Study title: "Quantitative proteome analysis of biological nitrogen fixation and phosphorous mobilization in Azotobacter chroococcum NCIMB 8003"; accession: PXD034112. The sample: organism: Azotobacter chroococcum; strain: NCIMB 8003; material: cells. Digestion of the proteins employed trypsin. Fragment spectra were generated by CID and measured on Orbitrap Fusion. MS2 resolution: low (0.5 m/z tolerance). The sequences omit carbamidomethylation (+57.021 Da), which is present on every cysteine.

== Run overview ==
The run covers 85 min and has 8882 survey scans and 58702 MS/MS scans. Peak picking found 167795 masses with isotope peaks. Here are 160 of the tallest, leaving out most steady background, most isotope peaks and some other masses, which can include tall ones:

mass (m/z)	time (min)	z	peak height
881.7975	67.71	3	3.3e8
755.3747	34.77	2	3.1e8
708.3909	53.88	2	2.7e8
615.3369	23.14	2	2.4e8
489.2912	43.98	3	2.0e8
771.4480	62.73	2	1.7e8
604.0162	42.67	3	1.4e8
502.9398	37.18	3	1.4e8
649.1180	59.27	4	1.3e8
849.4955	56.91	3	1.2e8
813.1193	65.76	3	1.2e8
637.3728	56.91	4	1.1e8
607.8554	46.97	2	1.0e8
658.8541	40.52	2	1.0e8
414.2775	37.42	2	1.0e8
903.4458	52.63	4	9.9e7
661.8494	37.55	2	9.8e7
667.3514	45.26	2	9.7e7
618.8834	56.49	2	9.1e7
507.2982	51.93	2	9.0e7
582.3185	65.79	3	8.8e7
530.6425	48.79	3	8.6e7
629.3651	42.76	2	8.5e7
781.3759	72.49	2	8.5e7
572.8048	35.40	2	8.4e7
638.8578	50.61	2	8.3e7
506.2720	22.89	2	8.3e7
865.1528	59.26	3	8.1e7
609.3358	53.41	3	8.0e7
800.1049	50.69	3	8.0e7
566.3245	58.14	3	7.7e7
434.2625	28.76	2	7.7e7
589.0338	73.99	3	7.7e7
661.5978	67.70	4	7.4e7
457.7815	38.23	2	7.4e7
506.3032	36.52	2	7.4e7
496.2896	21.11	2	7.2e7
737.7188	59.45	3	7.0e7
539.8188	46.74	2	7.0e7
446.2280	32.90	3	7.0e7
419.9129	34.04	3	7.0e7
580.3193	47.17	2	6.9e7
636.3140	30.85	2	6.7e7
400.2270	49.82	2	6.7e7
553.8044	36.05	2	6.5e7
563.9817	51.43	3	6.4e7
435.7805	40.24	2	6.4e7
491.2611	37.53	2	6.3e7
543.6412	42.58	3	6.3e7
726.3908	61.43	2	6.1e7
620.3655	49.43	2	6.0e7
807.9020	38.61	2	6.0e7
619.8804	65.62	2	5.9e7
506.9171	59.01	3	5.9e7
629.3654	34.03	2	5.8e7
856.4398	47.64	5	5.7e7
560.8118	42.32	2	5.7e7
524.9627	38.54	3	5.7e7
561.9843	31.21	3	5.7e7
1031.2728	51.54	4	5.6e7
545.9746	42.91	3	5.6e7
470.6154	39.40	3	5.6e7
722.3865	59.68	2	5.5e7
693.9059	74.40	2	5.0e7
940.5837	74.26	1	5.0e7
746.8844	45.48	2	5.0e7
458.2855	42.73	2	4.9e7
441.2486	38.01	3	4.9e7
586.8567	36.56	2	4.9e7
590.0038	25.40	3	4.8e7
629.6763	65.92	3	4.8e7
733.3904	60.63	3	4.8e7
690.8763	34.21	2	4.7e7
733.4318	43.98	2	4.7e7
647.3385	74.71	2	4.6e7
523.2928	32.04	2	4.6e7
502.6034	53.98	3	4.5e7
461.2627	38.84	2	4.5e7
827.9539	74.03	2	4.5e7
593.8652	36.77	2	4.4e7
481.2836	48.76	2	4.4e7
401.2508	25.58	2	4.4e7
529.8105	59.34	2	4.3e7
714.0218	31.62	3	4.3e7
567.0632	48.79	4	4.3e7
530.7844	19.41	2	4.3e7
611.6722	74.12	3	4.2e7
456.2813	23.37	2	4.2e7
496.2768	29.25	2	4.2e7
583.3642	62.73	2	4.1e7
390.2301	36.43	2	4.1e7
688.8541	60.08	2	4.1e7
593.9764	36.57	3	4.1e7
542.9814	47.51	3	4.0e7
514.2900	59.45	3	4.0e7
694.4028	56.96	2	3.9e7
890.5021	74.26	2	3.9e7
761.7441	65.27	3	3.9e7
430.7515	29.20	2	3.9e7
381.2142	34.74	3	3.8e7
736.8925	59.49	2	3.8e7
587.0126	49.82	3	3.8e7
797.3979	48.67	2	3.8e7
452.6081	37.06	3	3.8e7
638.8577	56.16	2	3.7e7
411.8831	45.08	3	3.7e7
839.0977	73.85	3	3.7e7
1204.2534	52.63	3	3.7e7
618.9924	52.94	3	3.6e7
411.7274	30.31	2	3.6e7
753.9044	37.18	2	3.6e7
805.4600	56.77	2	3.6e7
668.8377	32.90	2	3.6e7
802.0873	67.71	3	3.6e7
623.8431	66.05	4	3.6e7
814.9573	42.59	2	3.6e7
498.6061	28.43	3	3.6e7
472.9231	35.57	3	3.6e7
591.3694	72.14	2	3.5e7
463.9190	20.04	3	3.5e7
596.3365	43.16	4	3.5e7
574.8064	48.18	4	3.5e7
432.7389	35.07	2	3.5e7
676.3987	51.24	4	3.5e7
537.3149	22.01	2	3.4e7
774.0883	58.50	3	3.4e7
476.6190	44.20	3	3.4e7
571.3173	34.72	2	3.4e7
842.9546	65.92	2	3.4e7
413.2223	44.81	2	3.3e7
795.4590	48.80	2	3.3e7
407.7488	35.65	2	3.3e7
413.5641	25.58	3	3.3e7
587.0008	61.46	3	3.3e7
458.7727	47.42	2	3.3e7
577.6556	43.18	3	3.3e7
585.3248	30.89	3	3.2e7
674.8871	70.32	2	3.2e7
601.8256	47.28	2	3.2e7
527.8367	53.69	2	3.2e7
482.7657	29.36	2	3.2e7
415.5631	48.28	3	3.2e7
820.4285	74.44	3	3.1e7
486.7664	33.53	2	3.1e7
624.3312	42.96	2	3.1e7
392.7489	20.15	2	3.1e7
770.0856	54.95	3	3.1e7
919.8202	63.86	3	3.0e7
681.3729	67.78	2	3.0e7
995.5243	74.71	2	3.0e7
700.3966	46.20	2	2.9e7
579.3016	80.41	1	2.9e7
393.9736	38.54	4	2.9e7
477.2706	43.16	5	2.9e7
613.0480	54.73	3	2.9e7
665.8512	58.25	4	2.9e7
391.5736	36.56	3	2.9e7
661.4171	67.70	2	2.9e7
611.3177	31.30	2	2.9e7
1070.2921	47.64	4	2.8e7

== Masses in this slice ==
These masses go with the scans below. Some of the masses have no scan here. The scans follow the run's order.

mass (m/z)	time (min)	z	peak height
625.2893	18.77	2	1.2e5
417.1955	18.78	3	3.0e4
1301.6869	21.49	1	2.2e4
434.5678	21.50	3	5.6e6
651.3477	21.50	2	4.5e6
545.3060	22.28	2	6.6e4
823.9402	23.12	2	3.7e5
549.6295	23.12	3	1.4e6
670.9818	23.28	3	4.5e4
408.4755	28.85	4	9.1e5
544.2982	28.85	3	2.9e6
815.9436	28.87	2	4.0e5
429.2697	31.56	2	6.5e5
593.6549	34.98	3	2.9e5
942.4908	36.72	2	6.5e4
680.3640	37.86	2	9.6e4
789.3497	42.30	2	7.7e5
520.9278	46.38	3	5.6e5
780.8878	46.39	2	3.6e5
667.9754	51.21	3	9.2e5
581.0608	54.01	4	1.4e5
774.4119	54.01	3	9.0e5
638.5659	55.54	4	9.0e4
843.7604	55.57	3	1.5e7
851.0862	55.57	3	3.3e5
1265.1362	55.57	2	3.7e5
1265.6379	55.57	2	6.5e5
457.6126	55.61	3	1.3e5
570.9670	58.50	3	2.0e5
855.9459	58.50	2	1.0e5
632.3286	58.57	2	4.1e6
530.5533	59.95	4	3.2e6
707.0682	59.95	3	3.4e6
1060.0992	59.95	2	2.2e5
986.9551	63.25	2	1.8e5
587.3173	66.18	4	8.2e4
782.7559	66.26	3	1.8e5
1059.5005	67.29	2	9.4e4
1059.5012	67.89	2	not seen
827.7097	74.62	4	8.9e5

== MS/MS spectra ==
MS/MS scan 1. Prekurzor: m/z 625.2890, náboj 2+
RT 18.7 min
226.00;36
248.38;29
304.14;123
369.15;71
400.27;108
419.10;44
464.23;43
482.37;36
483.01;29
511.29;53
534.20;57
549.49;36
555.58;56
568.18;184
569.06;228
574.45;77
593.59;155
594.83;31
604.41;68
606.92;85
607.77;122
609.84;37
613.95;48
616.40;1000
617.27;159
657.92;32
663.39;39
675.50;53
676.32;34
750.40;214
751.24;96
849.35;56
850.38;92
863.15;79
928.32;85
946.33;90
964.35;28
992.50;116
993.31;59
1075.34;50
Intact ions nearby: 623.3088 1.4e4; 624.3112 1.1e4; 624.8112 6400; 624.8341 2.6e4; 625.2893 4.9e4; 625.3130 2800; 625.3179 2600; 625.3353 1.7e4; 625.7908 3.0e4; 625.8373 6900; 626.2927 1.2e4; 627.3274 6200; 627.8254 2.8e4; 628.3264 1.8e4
Interpretation: EKEISEDDER
Assignment confidence: confident, 99%
Matched peaks: 304.14 y2, 369.15 b3-H2O, 419.10 y3, 482.37 b4-H2O, 534.20 y4, 616.40 precursor-H2O++, 663.39 y5, 750.40 y6, 751.24 y6 M+1, 928.32 b8-H2O, 946.33 b8, 992.50 y8, 993.31 y8 M+1, 1075.34 b9

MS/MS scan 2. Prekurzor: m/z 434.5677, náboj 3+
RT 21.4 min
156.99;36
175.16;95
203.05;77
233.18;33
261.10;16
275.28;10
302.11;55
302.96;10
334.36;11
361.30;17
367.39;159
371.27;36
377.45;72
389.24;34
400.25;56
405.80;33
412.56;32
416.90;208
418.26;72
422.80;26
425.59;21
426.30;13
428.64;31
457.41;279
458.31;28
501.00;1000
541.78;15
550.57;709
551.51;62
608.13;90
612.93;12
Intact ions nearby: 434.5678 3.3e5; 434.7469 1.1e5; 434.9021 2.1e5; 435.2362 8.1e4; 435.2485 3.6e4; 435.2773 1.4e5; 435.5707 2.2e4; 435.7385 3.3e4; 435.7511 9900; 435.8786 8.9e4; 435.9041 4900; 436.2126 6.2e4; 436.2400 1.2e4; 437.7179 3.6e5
Interpretation: SDVSGGGKRPWR
Assignment confidence: confident, 99%
Matched peaks: 175.16 y1, 203.05 b2, 302.11 b3, 367.39 y10+++, 389.24 b4, 400.25 y6++, 418.26 a5, 422.80 b9++, 457.41 y8++, 501.00 y9++, 550.57 y10++, 608.13 y11++

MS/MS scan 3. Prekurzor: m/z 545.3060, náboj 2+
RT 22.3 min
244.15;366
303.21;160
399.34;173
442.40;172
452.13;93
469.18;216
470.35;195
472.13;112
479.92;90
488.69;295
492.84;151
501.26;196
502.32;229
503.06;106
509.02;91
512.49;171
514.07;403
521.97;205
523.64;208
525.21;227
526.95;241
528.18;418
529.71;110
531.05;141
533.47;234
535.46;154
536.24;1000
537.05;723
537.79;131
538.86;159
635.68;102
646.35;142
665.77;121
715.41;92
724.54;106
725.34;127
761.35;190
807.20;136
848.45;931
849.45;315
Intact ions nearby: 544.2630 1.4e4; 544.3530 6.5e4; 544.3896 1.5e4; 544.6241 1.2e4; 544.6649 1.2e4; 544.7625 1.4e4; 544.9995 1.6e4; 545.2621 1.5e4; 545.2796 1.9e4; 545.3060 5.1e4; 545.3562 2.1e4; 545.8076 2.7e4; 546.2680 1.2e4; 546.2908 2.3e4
Interpretation: IKSDLTEQR
Assignment confidence: confident, 99%
Matched peaks: 303.21 y2, 533.47 y4, 536.24 precursor-H2O++, 646.35 y5, 761.35 y6, 848.45 y7, 849.45 y7 M+1

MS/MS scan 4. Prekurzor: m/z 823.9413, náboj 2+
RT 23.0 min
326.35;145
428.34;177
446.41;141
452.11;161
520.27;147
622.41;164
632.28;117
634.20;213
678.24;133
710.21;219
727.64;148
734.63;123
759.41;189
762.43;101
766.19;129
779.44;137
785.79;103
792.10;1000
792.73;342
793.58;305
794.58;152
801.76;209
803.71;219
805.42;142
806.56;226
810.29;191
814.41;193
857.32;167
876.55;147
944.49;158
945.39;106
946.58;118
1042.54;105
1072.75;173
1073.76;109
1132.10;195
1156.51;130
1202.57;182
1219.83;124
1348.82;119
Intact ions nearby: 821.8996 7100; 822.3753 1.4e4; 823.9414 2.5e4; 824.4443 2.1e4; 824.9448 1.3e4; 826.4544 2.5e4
Interpretation: GLKEM[Oxidation]QSPESVAAKR
Assignment confidence: fairly confident, 90%
Matched peaks: 428.34 b4, 857.32 y8, 944.49 y9, 945.39 y9 M+1, 1072.75 y10, 1073.76 y10 M+1, 1202.57 b11, 1219.83 y11, 1348.82 y12

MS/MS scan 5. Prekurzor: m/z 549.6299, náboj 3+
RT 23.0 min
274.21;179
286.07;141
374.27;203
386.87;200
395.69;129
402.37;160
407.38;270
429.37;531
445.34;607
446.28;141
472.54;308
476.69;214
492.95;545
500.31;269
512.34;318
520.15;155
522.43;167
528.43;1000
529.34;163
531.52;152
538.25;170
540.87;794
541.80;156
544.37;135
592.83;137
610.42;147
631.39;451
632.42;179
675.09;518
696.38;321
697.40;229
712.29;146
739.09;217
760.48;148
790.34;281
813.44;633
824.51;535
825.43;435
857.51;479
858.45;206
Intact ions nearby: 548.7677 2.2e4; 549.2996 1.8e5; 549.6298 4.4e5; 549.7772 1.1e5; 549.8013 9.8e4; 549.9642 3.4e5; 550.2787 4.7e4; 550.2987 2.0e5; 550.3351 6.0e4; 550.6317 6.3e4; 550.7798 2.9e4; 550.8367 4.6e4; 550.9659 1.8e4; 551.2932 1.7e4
Interpretation: GLKEM[Oxidation]QSPESVAAKR
Assignment confidence: confident, 99%
Matched peaks: 374.27 y3, 386.87 b7-H2O++, 395.69 b7++, 407.38 y11+++, 429.37 y8++, 445.34 y4, 446.28 y4 M+1, 472.54 y9++, 492.95 y13+++, 544.37 y5, 592.83 b11-H2O++, 610.42 y11++, 631.39 y6, 632.42 y6 M+1, 675.09 y12++, 739.09 y13++, 760.48 y7, 790.34 b7, 857.51 y8, 858.45 y8 M+1

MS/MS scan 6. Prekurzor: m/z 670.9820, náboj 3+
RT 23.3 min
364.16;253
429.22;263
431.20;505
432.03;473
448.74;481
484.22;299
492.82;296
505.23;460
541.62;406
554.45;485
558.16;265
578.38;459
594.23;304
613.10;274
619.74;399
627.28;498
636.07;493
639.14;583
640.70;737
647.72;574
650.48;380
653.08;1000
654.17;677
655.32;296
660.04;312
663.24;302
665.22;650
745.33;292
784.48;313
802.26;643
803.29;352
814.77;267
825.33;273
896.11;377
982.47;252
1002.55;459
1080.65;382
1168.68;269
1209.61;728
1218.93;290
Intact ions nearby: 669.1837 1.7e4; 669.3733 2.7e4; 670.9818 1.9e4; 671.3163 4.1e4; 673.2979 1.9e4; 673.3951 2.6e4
Interpretation: HRGESEEALAEHSTACAR
Assignment confidence: fairly confident, 90%
Matched peaks: 448.74 b8++, 492.82 y9-H2O++, 505.23 b9++, 554.45 y15+++, 558.16 y10++, 578.38 y5, 594.23 y11++, 613.10 b17+++, 802.26 y7, 803.29 y7 M+1, 825.33 b7, 1002.55 y9, 1080.65 b10, 1168.68 y11-H2O, 1209.61 b11

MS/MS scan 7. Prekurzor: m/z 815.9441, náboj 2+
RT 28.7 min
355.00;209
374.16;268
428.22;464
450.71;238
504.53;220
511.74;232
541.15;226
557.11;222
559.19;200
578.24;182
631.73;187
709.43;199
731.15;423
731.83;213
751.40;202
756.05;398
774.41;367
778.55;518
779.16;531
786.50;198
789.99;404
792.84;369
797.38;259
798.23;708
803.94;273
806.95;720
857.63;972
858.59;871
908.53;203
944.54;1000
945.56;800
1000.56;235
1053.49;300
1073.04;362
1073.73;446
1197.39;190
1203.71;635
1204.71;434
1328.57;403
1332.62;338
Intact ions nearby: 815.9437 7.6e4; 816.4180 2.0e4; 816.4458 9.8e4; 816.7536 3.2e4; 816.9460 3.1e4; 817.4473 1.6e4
Against scan 5, the neutral mass is about 15.99 Da lighter. The peaks in common include that scan's y3 and y8. Shifted by that mass, divided by the ion's charge: scan 5's b7 to 774.41, y13++ to 731.15.
Interpretation: GLKEMQSPESVAAKR
Assignment confidence: confident, 99%
Matched peaks: 374.16 y3, 428.22 b4, 541.15 b5-H2O, 559.19 b5, 731.15 y13++, 774.41 b7, 806.95 precursor-H2O++, 857.63 y8, 944.54 y9, 1000.56 b9, 1203.71 y11, 1204.71 y11 M+1, 1328.57 b13, 1332.62 y12

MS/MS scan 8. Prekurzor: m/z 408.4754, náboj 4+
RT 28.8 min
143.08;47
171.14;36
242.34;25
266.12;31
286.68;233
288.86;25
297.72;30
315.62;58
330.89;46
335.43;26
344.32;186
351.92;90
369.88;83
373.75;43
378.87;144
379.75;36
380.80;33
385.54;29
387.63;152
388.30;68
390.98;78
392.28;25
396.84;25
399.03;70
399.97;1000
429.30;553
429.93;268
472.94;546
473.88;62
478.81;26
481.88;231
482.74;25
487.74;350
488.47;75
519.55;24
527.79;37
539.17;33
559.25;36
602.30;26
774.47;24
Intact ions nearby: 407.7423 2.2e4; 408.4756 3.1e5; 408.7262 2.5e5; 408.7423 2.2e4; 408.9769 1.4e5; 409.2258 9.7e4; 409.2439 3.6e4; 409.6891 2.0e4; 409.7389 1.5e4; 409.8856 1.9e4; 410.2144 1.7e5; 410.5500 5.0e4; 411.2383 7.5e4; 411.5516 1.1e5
Relative to scan 5, the neutral mass is about 16.00 Da lighter. Recurring here: that scan's y8++ and y9++. Moved by the same mass, divided by the ion's charge: scan 5's b7 to 774.47, b7++ to 387.63, y11++ to 602.30, y13+++ to 487.74.
Interpretation: GLKEMQSPESVAAKR
Assignment confidence: fairly confident, 90%
Matched peaks: 143.08 a2, 171.14 b2, 286.68 y8+++, 344.32 b6++, 378.87 b7-H2O++, 387.63 b7++, 429.30 y8++, 472.94 y9++, 487.74 y13+++, 559.25 b5, 602.30 y11++, 774.47 b7

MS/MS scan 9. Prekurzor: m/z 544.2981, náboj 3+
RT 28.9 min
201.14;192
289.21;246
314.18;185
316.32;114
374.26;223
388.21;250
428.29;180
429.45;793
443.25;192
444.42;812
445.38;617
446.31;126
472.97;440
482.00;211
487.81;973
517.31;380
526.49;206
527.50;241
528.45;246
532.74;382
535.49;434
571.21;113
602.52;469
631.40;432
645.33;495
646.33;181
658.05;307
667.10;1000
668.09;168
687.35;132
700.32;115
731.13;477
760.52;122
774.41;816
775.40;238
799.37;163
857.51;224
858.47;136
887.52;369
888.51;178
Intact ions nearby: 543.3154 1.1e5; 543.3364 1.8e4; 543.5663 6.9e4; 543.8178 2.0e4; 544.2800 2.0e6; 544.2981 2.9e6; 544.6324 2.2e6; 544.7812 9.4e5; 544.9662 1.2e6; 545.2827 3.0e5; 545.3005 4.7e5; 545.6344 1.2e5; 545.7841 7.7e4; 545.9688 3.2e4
The same neutral mass as scan 8, at another charge and at about the same time. Shared peaks include that scan's b7, y8++, y9++, y11++ and y13+++.
Interpretation: GLKEMQSPESVAAKR
Assignment confidence: confident, 99%
Matched peaks: 316.32 y6++, 374.26 y3, 428.29 b4, 429.45 y8++, 472.97 y9++, 487.81 y13+++, 602.52 y11++, 631.40 y6, 667.10 y12++, 687.35 b6, 731.13 y13++, 760.52 y7, 774.41 b7, 775.40 b7 M+1, 857.51 y8, 858.47 y8 M+1

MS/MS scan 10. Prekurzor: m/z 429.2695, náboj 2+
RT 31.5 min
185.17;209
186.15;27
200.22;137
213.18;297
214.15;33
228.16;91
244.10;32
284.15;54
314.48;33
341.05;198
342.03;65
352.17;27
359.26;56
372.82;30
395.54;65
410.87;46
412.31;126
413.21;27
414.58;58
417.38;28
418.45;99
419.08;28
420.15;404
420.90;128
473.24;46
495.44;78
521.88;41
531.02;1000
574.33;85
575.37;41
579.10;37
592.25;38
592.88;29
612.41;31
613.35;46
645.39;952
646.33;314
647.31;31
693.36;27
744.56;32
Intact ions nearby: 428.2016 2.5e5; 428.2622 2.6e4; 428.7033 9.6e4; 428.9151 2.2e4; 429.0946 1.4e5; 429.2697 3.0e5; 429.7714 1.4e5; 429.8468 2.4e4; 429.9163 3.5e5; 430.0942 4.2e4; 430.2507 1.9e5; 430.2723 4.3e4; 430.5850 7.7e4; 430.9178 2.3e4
Interpretation: IVATNALR
Assignment confidence: fairly confident, 85%
Matched peaks: 185.17 a2, 213.18 b2, 284.15 b3, 359.26 y3, 372.82 y7++, 420.15 precursor-H2O++, 473.24 y4, 574.33 y5, 575.37 y5 M+1, 645.39 y6, 646.33 y6 M+1, 744.56 y7

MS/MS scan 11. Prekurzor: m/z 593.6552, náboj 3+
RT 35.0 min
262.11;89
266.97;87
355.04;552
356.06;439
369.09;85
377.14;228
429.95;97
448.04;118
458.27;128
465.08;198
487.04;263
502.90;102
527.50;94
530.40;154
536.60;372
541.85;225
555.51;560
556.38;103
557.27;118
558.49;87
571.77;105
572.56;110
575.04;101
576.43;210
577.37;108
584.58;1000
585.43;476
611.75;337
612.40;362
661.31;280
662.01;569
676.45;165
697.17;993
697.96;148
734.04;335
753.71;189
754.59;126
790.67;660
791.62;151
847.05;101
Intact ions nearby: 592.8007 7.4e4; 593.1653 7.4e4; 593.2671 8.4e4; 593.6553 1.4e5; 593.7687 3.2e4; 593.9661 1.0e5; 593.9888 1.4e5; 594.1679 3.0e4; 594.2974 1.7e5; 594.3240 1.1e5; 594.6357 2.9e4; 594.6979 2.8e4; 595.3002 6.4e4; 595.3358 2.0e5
Interpretation: GDTLAVLHNQAGDRGVR
Assignment confidence: fairly confident, 90%
Matched peaks: 369.09 b4-H2O, 429.95 y8++, 458.27 b5, 465.08 y13+++, 487.04 y9++, 502.90 y14+++ or b15+++, 536.60 y15+++, 555.51 y10++, 557.27 b6, 611.75 y11++, 661.31 y12++, 697.17 y13++, 753.71 y14++ or b15++

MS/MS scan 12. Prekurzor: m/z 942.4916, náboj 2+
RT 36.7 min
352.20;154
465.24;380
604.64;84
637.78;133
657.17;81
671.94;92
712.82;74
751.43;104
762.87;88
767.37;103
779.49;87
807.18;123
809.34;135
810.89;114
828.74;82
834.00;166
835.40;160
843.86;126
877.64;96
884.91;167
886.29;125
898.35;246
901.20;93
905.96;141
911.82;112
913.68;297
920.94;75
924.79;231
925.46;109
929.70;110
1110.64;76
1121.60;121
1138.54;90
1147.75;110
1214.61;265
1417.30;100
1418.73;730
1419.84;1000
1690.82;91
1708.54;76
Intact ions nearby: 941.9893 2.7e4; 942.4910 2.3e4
Interpretation: unassigned

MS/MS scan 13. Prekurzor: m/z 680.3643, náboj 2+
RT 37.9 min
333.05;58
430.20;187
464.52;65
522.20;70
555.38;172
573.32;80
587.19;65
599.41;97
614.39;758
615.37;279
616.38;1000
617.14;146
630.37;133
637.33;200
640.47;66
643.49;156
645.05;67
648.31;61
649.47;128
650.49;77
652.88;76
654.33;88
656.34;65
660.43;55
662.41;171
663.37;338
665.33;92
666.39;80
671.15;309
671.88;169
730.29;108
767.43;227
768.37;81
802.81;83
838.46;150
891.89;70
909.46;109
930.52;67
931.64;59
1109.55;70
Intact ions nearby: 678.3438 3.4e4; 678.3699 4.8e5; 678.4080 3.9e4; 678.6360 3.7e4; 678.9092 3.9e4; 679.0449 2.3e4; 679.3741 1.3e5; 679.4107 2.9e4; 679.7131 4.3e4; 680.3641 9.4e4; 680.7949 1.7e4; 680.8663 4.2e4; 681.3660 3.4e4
Interpretation: SYSLAAHSLPSAR
Assignment confidence: confident, 99%
Matched peaks: 333.05 y3, 430.20 y4, 522.20 b5, 555.38 y11++, 630.37 y6, 637.33 y12++, 671.15 precursor-H2O++, 730.29 b7, 767.43 y7, 768.37 y7 M+1, 838.46 y8, 909.46 y9, 930.52 b9, 1109.55 y11

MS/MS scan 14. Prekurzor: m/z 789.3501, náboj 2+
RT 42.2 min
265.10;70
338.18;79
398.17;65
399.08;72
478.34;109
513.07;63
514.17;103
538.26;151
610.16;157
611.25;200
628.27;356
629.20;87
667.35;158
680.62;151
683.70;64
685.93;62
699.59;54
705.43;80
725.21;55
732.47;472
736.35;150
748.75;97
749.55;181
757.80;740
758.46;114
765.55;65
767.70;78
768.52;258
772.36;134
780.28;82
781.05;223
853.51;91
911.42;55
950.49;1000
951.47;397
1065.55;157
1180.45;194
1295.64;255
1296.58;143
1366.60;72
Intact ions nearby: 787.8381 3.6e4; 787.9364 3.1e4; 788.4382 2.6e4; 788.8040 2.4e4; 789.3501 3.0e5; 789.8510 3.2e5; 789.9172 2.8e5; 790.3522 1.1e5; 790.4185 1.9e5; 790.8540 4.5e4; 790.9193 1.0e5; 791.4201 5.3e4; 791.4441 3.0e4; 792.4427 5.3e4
Interpretation: NPADDDPGEESLYR
Assignment confidence: confident, 99%
Matched peaks: 265.10 b3-H2O, 338.18 y2, 398.17 b4, 538.26 y4, 610.16 b6-H2O, 611.25 b6-NH3, 628.27 b6, 629.20 b6 M+1, 667.35 y5, 683.70 y12++, 725.21 b7, 732.47 y13++, 780.28 precursor-H2O++, 853.51 y7, 911.42 b9, 950.49 y8, 951.47 y8 M+1, 1065.55 y9, 1180.45 y10, 1295.64 y11, 1296.58 y11 M+1, 1366.60 y12

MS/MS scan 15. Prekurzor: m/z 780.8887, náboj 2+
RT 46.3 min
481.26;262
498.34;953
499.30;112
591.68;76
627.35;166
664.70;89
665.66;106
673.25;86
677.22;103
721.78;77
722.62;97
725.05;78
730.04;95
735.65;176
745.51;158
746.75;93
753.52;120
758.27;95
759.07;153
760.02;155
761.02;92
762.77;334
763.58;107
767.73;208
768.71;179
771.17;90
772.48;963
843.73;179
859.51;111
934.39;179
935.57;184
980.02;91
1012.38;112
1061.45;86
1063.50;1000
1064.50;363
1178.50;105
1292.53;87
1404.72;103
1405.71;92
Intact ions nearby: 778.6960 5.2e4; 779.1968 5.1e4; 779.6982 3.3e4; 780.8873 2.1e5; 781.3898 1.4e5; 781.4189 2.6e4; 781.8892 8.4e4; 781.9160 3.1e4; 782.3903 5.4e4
Interpretation: RLIDECTFSYTR
Assignment confidence: fairly confident, 90%
Matched peaks: 481.26 b4-NH3, 498.34 b4, 499.30 b4 M+1, 627.35 b5, 673.25 y5, 934.39 y7, 1063.50 y8, 1064.50 y8 M+1, 1178.50 y9, 1404.72 y11, 1405.71 y11 M+1

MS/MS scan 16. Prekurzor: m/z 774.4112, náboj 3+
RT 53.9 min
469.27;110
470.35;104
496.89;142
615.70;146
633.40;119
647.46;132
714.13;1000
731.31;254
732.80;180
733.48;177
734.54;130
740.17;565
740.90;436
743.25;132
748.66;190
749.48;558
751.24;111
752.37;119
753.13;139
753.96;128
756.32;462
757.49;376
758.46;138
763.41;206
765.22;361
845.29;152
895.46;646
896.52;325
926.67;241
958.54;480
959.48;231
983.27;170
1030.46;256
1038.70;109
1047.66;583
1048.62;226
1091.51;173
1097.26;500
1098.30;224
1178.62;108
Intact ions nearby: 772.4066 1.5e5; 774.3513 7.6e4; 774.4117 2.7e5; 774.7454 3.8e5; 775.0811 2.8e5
Interpretation: KVEIYFDPVSGKPVKEEIED
Assignment confidence: confident, 99%
Matched peaks: 496.89 b8++, 615.70 y11++, 633.40 b5, 714.13 y13++, 731.31 b13++, 763.41 b6-NH3, 845.29 y15++, 895.46 b7, 896.52 b7 M+1, 926.67 y16++, 958.54 y8, 959.48 y8 M+1, 983.27 y17++, 1030.46 b18++, 1038.70 y18-H2O++, 1047.66 y18++, 1091.51 b9, 1097.26 y19++, 1178.62 b10

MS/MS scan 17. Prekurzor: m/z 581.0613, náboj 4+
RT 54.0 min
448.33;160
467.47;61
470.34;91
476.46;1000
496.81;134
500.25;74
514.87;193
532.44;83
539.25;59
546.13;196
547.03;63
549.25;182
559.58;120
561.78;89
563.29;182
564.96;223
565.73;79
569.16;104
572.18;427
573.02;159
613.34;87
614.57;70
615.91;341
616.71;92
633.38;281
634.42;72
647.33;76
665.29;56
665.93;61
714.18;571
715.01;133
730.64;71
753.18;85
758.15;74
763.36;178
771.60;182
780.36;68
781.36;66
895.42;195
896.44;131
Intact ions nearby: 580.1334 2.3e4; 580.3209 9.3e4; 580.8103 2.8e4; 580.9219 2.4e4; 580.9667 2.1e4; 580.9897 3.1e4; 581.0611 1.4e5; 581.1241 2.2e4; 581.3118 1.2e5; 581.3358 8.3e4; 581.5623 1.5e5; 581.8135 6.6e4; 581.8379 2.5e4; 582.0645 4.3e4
Same neutral mass as scan 16, in a different charge state and at about the same time. The peaks in common include scan 16's b5, b7, b8++, y11++ and y13++.
Interpretation: KVEIYFDPVSGKPVKEEIED
Assignment confidence: fairly confident, 90%
Matched peaks: 448.33 b7++, 470.34 b4, 476.46 y13+++, 496.81 b8++, 514.87 y14+++ or b14-H2O+++, 572.18 y10++, 615.91 y11++, 633.38 b5, 665.29 y12++, 714.18 y13++, 771.60 y14++ or b14-H2O++, 895.42 b7, 896.44 b7 M+1

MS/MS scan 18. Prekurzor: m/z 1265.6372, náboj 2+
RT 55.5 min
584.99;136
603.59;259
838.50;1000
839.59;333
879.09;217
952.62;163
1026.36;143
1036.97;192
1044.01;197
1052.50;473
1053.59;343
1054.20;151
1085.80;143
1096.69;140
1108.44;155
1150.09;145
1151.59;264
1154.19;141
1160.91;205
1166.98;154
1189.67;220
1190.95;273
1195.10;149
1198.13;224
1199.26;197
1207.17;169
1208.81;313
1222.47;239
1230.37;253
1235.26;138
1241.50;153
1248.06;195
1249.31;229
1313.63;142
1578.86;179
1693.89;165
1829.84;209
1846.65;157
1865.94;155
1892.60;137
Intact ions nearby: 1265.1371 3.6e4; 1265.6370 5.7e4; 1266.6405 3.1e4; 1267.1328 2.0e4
Interpretation: SQVFSTADDNQNAVTIHVLQGER with an M+1 precursor
Assignment confidence: fairly confident, 90%
Matched peaks: 838.50 y7, 839.59 y7 M+1, 1052.50 y9, 1053.59 y9 M+1, 1108.44 y20++, 1151.59 y10, 1222.47 y11, 1578.86 y14 or b15, 1693.89 y15

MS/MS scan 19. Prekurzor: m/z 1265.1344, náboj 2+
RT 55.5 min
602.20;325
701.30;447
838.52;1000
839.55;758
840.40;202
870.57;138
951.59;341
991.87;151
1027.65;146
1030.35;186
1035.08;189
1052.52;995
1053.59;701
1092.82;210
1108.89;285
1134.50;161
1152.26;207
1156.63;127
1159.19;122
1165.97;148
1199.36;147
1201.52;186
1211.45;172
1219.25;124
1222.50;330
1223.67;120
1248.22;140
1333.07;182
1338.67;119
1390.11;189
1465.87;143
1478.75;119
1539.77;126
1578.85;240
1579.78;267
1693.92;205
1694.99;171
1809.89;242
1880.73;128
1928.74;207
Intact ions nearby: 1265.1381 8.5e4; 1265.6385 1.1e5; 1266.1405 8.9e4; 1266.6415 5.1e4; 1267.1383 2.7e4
Interpretation: SQVFSTADDNQNAVTIHVLQGER
Assignment confidence: fairly confident, 90%
Matched peaks: 602.20 y5, 701.30 y6, 838.52 y7, 951.59 y8, 1052.52 y9, 1053.59 y9 M+1, 1222.50 y11, 1223.67 y11 M+1, 1578.85 y14 or b15, 1693.92 y15, 1694.99 y15 M+1

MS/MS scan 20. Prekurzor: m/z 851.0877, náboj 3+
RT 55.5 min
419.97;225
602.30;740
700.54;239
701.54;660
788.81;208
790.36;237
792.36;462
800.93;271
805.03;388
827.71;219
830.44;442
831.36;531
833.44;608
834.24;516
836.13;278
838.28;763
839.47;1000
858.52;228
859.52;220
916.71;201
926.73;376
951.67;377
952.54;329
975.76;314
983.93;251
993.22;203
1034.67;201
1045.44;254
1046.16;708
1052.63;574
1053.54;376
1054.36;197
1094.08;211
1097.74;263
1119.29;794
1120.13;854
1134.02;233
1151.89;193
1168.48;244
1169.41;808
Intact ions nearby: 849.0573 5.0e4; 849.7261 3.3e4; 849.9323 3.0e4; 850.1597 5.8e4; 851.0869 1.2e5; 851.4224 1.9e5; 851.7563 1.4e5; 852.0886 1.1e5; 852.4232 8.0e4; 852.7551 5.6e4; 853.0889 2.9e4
Compared with scan 19, this peptide measures about 21.99 Da heavier. Shared peaks include that scan's y5, y6, y7 and y9.
Interpretation: SQVFSTADDNQNAVTIHVLQGER with a sodium ion in place of a proton (+21.982 Da) (unlocalised)
Assignment confidence: fairly confident, 90%
Matched peaks: 419.97 y7++, 602.30 y5, 701.54 y6, 790.36 y14++, 800.93 b15++, 838.28 y7, 858.52 y15++, 951.67 y8 or y17++, 975.76 b18++, 993.22 y18-H2O++, 1034.67 y9-H2O, 1045.44 y19++, 1052.63 y9, 1053.54 y9 M+1, 1119.29 y20++, 1151.89 y10, 1168.48 y21++

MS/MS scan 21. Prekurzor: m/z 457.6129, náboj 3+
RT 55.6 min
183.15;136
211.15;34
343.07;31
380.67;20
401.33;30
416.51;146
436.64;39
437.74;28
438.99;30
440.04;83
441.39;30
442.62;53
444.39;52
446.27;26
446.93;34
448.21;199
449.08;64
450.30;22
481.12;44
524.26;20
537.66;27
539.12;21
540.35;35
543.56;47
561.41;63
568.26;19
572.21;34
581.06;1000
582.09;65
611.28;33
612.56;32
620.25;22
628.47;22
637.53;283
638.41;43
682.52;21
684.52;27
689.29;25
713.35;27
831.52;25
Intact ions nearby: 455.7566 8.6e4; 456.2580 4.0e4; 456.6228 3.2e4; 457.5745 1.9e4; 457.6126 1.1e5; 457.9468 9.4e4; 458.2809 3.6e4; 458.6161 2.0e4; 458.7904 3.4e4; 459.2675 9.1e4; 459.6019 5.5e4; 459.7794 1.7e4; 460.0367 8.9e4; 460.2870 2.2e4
Interpretation: PISIEAAKIPGFK
Assignment confidence: confident, 99%
Matched peaks: 183.15 a2, 211.15 b2, 416.51 y8++, 448.21 y4, 449.08 y4 M+1, 540.35 b5, 561.41 y5, 581.06 y11++, 611.28 b6, 637.53 y12++, 682.52 b7, 831.52 y8

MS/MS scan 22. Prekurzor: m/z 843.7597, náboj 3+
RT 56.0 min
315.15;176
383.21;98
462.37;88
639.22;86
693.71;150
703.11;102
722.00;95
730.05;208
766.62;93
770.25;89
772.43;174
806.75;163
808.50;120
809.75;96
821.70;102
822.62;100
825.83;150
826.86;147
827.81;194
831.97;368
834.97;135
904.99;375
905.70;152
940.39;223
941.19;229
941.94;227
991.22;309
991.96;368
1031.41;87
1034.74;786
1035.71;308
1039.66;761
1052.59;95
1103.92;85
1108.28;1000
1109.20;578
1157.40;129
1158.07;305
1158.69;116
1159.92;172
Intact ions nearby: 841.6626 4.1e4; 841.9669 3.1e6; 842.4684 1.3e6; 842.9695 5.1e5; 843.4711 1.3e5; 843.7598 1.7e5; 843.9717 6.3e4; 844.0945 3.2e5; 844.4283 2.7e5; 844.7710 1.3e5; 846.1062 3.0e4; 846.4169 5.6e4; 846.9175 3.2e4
Compared with scan 20, this peptide measures about 21.98 Da lighter. Shared peaks include scan 20's y9. Moved by the same mass, divided by the ion's charge: that scan's y19++ to 1034.74, y20++ to 1108.28.
Interpretation: SQVFSTADDNQNAVTIHVLQGER
Assignment confidence: fairly confident, 90%
Matched peaks: 315.15 b3, 462.37 b4, 772.43 y21+++, 904.99 y16++, 940.39 y17++, 991.22 y18++, 1034.74 y19++, 1052.59 y9, 1108.28 y20++, 1158.07 y21++

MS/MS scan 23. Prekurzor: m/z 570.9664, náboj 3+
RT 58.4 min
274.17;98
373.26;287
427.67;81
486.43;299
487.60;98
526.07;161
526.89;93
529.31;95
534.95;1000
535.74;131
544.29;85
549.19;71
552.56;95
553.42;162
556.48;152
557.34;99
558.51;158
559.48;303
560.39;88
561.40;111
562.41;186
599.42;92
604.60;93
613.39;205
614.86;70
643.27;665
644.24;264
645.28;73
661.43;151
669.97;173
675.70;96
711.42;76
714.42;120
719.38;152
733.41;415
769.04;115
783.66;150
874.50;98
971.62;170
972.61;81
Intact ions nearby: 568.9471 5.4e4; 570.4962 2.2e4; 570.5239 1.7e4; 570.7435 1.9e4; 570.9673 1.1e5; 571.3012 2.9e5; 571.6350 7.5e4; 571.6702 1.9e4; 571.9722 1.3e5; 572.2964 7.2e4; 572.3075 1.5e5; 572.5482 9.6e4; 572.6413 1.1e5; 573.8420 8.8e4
Interpretation: HYLDNPPCDLLVVR
Assignment confidence: confident, 99%
Matched peaks: 274.17 y2, 373.26 y3, 486.43 y4 or y8++, 529.31 b4, 534.95 y9++, 599.42 y5, 613.39 b10++, 643.27 b5, 644.24 b5 M+1, 669.97 b11++, 714.42 y6, 719.38 b12++, 769.04 b13++, 874.50 y7, 971.62 y8, 972.61 y8 M+1

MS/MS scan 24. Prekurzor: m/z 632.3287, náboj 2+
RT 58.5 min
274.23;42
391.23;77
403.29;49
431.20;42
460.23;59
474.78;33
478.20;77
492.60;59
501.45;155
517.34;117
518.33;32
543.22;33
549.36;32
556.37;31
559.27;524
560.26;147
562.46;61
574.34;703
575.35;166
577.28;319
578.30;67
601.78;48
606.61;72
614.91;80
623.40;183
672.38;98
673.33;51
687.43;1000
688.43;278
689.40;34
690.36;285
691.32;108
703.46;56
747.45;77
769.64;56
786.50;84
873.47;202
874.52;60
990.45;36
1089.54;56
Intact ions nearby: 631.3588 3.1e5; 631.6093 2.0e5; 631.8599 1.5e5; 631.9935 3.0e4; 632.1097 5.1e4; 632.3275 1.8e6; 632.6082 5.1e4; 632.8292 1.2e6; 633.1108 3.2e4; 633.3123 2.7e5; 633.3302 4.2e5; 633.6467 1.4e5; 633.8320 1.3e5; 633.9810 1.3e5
Interpretation: DFQSVIGNEVR
Assignment confidence: confident, 99%
Matched peaks: 274.23 y2, 391.23 b3, 403.29 y3, 460.23 b4-H2O, 478.20 b4, 501.45 y9++, 517.34 y4, 518.33 y4 M+1, 549.36 a5, 556.37 y5-H2O, 559.27 b5-H2O, 574.34 y5, 575.35 y5 M+1, 577.28 b5, 578.30 b5 M+1, 623.40 precursor-H2O++, 672.38 b6-H2O, 687.43 y6, 688.43 y6 M+1, 690.36 b6, 691.32 b6 M+1, 747.45 b7, 786.50 y7, 873.47 y8, 874.52 y8 M+1, 990.45 b9, 1089.54 b10

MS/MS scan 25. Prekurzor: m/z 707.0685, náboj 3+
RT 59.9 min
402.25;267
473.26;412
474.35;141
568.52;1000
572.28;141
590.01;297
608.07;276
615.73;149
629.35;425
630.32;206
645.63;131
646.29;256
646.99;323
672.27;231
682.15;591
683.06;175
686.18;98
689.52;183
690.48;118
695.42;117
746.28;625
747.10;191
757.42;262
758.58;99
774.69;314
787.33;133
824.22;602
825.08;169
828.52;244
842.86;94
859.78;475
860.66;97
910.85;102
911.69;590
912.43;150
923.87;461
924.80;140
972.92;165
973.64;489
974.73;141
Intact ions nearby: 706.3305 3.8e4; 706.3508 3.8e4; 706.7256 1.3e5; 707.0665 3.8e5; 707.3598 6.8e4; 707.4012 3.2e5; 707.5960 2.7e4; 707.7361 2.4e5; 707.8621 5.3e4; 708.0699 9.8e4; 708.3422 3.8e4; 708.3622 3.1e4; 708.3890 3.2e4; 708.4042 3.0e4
Interpretation: LRHDTLQ[Deamidated]ALELAQGVAQVR
Assignment confidence: fairly confident, 85%
Matched peaks: 402.25 y3, 473.26 y4, 474.35 y4 M+1, 572.28 y5, 590.01 b10++, 629.35 y6, 630.32 y6 M+1, 646.29 b11++, 682.15 b12++, 746.28 b13++, 757.42 y7, 758.58 y7 M+1, 774.69 b14++, 824.22 b15++, 828.52 y8, 859.78 b16++, 923.87 b17++, 972.92 b18++

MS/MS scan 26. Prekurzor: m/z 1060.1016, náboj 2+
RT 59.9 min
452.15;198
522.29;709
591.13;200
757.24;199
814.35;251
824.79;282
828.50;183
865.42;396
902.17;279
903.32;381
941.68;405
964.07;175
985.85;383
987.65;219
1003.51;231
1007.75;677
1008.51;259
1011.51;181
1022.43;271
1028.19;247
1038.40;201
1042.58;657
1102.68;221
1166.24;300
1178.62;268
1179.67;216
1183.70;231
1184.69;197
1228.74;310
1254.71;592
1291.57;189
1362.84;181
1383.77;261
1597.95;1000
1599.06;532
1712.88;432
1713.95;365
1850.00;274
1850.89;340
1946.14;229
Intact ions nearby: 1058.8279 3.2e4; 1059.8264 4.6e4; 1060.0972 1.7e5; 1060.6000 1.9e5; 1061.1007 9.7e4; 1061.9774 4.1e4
Interpretation: LRHDTLQ[Deamidated]ALELAQGVAQVR
Assignment confidence: confident, 98%
Matched peaks: 522.29 b4, 828.50 y8, 865.42 b7, 941.68 y9, 964.07 b18-H2O++, 1003.51 y18++, 1178.62 b10, 1179.67 b10 M+1, 1183.70 y11, 1184.69 y11 M+1, 1254.71 y12, 1291.57 b11, 1362.84 b12, 1383.77 y13, 1597.95 y15, 1599.06 y15 M+1, 1712.88 y16, 1713.95 y16 M+1, 1850.00 y17, 1850.89 y17 M+1

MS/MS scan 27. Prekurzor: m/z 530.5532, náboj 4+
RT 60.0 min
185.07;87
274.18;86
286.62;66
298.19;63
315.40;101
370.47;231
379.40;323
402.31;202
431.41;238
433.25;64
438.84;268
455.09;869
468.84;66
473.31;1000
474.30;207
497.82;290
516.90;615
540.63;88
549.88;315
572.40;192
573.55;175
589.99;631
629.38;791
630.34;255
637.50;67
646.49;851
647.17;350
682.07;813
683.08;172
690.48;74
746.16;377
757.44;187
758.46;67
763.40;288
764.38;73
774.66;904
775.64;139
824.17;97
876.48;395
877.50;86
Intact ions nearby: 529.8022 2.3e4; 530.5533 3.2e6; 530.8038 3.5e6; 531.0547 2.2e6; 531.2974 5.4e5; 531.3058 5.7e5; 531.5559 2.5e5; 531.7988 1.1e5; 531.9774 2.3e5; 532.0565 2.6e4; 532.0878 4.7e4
The same neutral mass as scan 25, at another charge and at about the same time. Recurring here: that scan's b13++, b14++, b15++, y3, y4, y5, y6 and y7.
Interpretation: LRHDTLQ[Deamidated]ALELAQGVAQVR
Assignment confidence: fairly confident, 90%
Matched peaks: 274.18 y2, 286.62 y5++, 315.40 y6++, 379.40 y7++ or a3, 402.31 y3, 431.41 b11+++, 433.25 b7++, 455.09 b12+++, 468.84 b8++, 473.31 y4, 474.30 y4 M+1, 497.82 b13+++, 549.88 b15+++, 572.40 y5, 589.99 b10++, 629.38 y6, 630.34 y6 M+1, 637.50 b11-H2O++, 646.49 b11++, 682.07 b12++, 746.16 b13++, 757.44 y7, 758.46 y7 M+1, 774.66 b14++, 824.17 b15++

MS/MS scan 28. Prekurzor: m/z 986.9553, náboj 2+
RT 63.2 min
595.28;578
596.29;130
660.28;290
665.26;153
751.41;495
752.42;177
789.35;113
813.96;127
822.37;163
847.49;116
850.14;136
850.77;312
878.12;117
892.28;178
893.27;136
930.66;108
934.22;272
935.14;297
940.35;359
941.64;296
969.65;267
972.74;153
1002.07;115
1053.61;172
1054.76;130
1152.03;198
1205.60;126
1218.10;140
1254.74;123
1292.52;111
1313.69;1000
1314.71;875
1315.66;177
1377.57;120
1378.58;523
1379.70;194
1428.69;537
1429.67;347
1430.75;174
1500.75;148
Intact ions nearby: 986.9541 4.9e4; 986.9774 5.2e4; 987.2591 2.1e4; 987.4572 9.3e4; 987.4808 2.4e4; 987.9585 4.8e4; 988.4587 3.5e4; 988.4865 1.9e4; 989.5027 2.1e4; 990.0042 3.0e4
Interpretation: SWAEADPYCAAGVYADVK
Assignment confidence: fairly confident, 90%
Matched peaks: 595.28 y5, 596.29 y5 M+1, 660.28 b6, 751.41 y7, 752.42 y7 M+1, 822.37 y8, 850.77 y16++, 1053.61 y10, 1054.76 y10 M+1, 1313.69 y12, 1314.71 y12 M+1, 1378.58 b13, 1379.70 b13 M+1, 1428.69 y13, 1429.67 y13 M+1

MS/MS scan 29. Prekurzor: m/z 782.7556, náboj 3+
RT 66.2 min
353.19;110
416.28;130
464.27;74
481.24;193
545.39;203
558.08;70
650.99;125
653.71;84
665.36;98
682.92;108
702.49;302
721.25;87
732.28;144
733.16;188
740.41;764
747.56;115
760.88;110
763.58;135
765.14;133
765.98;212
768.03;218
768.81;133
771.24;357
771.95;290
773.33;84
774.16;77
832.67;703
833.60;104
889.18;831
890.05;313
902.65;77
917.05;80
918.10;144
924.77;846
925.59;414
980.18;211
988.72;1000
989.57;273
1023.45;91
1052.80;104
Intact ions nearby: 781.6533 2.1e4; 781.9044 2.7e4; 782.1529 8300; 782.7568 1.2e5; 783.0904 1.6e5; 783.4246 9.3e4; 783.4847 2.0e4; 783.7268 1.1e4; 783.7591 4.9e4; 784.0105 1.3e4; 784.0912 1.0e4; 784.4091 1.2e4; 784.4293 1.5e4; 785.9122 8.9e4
Interpretation: ELKQALEAYWQGRLDEAGLR
Assignment confidence: confident, 99%
Matched peaks: 353.19 b3-H2O, 416.28 y4, 481.24 b4-H2O, 545.39 y5, 558.08 y10++, 650.99 y11++, 665.36 b6-H2O, 702.49 y18+++, 732.28 y12++, 768.03 y13++, 773.33 y7, 832.67 y14++, 889.18 y15++, 924.77 y16++, 988.72 y17++, 1052.80 y18++

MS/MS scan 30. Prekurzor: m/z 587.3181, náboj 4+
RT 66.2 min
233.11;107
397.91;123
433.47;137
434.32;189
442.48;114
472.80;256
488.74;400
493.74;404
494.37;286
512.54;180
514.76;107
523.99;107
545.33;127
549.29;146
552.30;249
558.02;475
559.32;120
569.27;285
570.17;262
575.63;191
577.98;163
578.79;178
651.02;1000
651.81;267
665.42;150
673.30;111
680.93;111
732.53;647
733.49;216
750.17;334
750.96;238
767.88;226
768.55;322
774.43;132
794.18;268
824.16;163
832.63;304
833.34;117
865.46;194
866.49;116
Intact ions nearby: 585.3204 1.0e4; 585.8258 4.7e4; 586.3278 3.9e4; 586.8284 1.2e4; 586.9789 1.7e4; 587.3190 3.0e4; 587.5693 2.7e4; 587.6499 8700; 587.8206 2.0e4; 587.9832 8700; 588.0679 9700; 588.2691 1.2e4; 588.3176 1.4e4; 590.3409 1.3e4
Same neutral mass as scan 29, in a different charge state and at about the same time. Recurring here: scan 29's y5, y10++, y11++, y12++, y13++ and y14++.
Interpretation: ELKQALEAYWQGRLDEAGLR
Assignment confidence: fairly confident, 90%
Matched peaks: 442.48 b8++, 488.74 y12+++, 493.74 y9++, 512.54 y13+++, 523.99 b9++, 545.33 y5, 552.30 b5-H2O, 558.02 y10++, 651.02 y11++, 665.42 b6-H2O, 680.93 b11++, 732.53 y12++, 767.88 y13++, 832.63 y14++, 865.46 b8-H2O

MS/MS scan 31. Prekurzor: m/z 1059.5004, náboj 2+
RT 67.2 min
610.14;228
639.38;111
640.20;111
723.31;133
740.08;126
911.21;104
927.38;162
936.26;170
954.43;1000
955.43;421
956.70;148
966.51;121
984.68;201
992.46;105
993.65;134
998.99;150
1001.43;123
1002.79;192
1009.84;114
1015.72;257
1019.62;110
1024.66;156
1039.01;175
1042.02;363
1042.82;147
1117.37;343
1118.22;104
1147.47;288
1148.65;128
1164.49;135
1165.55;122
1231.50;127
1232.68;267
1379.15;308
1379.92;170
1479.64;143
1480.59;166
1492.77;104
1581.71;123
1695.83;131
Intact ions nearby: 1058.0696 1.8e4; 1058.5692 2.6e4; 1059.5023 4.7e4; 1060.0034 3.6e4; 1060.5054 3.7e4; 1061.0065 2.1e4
Interpretation: YFINTTFNYPTM[Oxidation]AEAYR
Assignment confidence: fairly confident, 90%
Matched peaks: 639.38 b5, 723.31 b6-NH3, 954.43 y8, 955.43 y8 M+1, 1001.43 b8, 1117.37 y9, 1118.22 y9 M+1, 1147.47 b9-NH3, 1148.65 b9-NH3 M+1, 1164.49 b9, 1165.55 b9 M+1, 1231.50 y10, 1479.64 y12

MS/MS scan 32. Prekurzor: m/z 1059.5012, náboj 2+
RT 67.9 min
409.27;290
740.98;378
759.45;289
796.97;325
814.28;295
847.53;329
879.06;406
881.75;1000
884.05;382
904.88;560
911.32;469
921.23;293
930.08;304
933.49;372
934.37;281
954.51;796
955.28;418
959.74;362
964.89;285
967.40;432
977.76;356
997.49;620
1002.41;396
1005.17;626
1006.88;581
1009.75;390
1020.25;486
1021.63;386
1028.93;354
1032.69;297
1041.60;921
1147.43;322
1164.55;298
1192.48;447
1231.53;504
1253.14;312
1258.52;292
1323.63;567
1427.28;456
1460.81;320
Same precursor as scan 31. Shared peaks include scan 31's b9, y8 and y10.
Interpretation: YFINTTFNYPTM[Oxidation]AEAYR
Assignment confidence: fairly confident, 90%
Matched peaks: 409.27 y3, 954.51 y8, 1164.55 b9, 1231.53 y10

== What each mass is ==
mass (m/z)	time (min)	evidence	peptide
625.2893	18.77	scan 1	EKEISEDDER
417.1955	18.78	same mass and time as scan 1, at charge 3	EKEISEDDER
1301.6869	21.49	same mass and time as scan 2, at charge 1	SDVSGGGKRPWR
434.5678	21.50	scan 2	SDVSGGGKRPWR
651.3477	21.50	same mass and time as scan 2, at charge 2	SDVSGGGKRPWR
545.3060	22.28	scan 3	IKSDLTEQR
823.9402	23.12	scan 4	GLKEM[Oxidation]QSPESVAAKR
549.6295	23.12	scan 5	GLKEM[Oxidation]QSPESVAAKR
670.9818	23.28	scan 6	HRGESEEALAEHSTACAR
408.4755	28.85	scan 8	GLKEMQSPESVAAKR
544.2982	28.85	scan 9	GLKEMQSPESVAAKR
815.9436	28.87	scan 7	GLKEMQSPESVAAKR
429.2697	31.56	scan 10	IVATNALR
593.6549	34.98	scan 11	GDTLAVLHNQAGDRGVR
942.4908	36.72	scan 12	no label
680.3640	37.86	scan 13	SYSLAAHSLPSAR
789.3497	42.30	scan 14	NPADDDPGEESLYR
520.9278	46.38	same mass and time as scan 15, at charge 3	RLIDECTFSYTR
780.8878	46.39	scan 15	RLIDECTFSYTR
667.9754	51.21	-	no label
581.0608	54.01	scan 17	KVEIYFDPVSGKPVKEEIED
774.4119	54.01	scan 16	KVEIYFDPVSGKPVKEEIED
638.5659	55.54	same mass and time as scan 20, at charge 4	SQVFSTADDNQNAVTIHVLQGER with a sodium ion in place of a proton (+21.982 Da) (unlocalised)
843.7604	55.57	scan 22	SQVFSTADDNQNAVTIHVLQGER
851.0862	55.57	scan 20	SQVFSTADDNQNAVTIHVLQGER + a sodium ion in place of a proton (+21.982 Da) (site open)
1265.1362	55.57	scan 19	SQVFSTADDNQNAVTIHVLQGER
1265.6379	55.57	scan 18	SQVFSTADDNQNAVTIHVLQGER with an M+1 precursor
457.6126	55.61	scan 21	PISIEAAKIPGFK
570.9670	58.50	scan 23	HYLDNPPCDLLVVR
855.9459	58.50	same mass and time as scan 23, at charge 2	HYLDNPPCDLLVVR
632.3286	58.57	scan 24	DFQSVIGNEVR
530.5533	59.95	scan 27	LRHDTLQ[Deamidated]ALELAQGVAQVR
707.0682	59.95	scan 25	LRHDTLQ[Deamidated]ALELAQGVAQVR
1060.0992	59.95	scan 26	LRHDTLQ[Deamidated]ALELAQGVAQVR
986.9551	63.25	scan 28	SWAEADPYCAAGVYADVK
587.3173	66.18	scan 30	ELKQALEAYWQGRLDEAGLR
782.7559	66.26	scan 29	ELKQALEAYWQGRLDEAGLR
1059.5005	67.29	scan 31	YFINTTFNYPTM[Oxidation]AEAYR
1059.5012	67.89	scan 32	YFINTTFNYPTM[Oxidation]AEAYR
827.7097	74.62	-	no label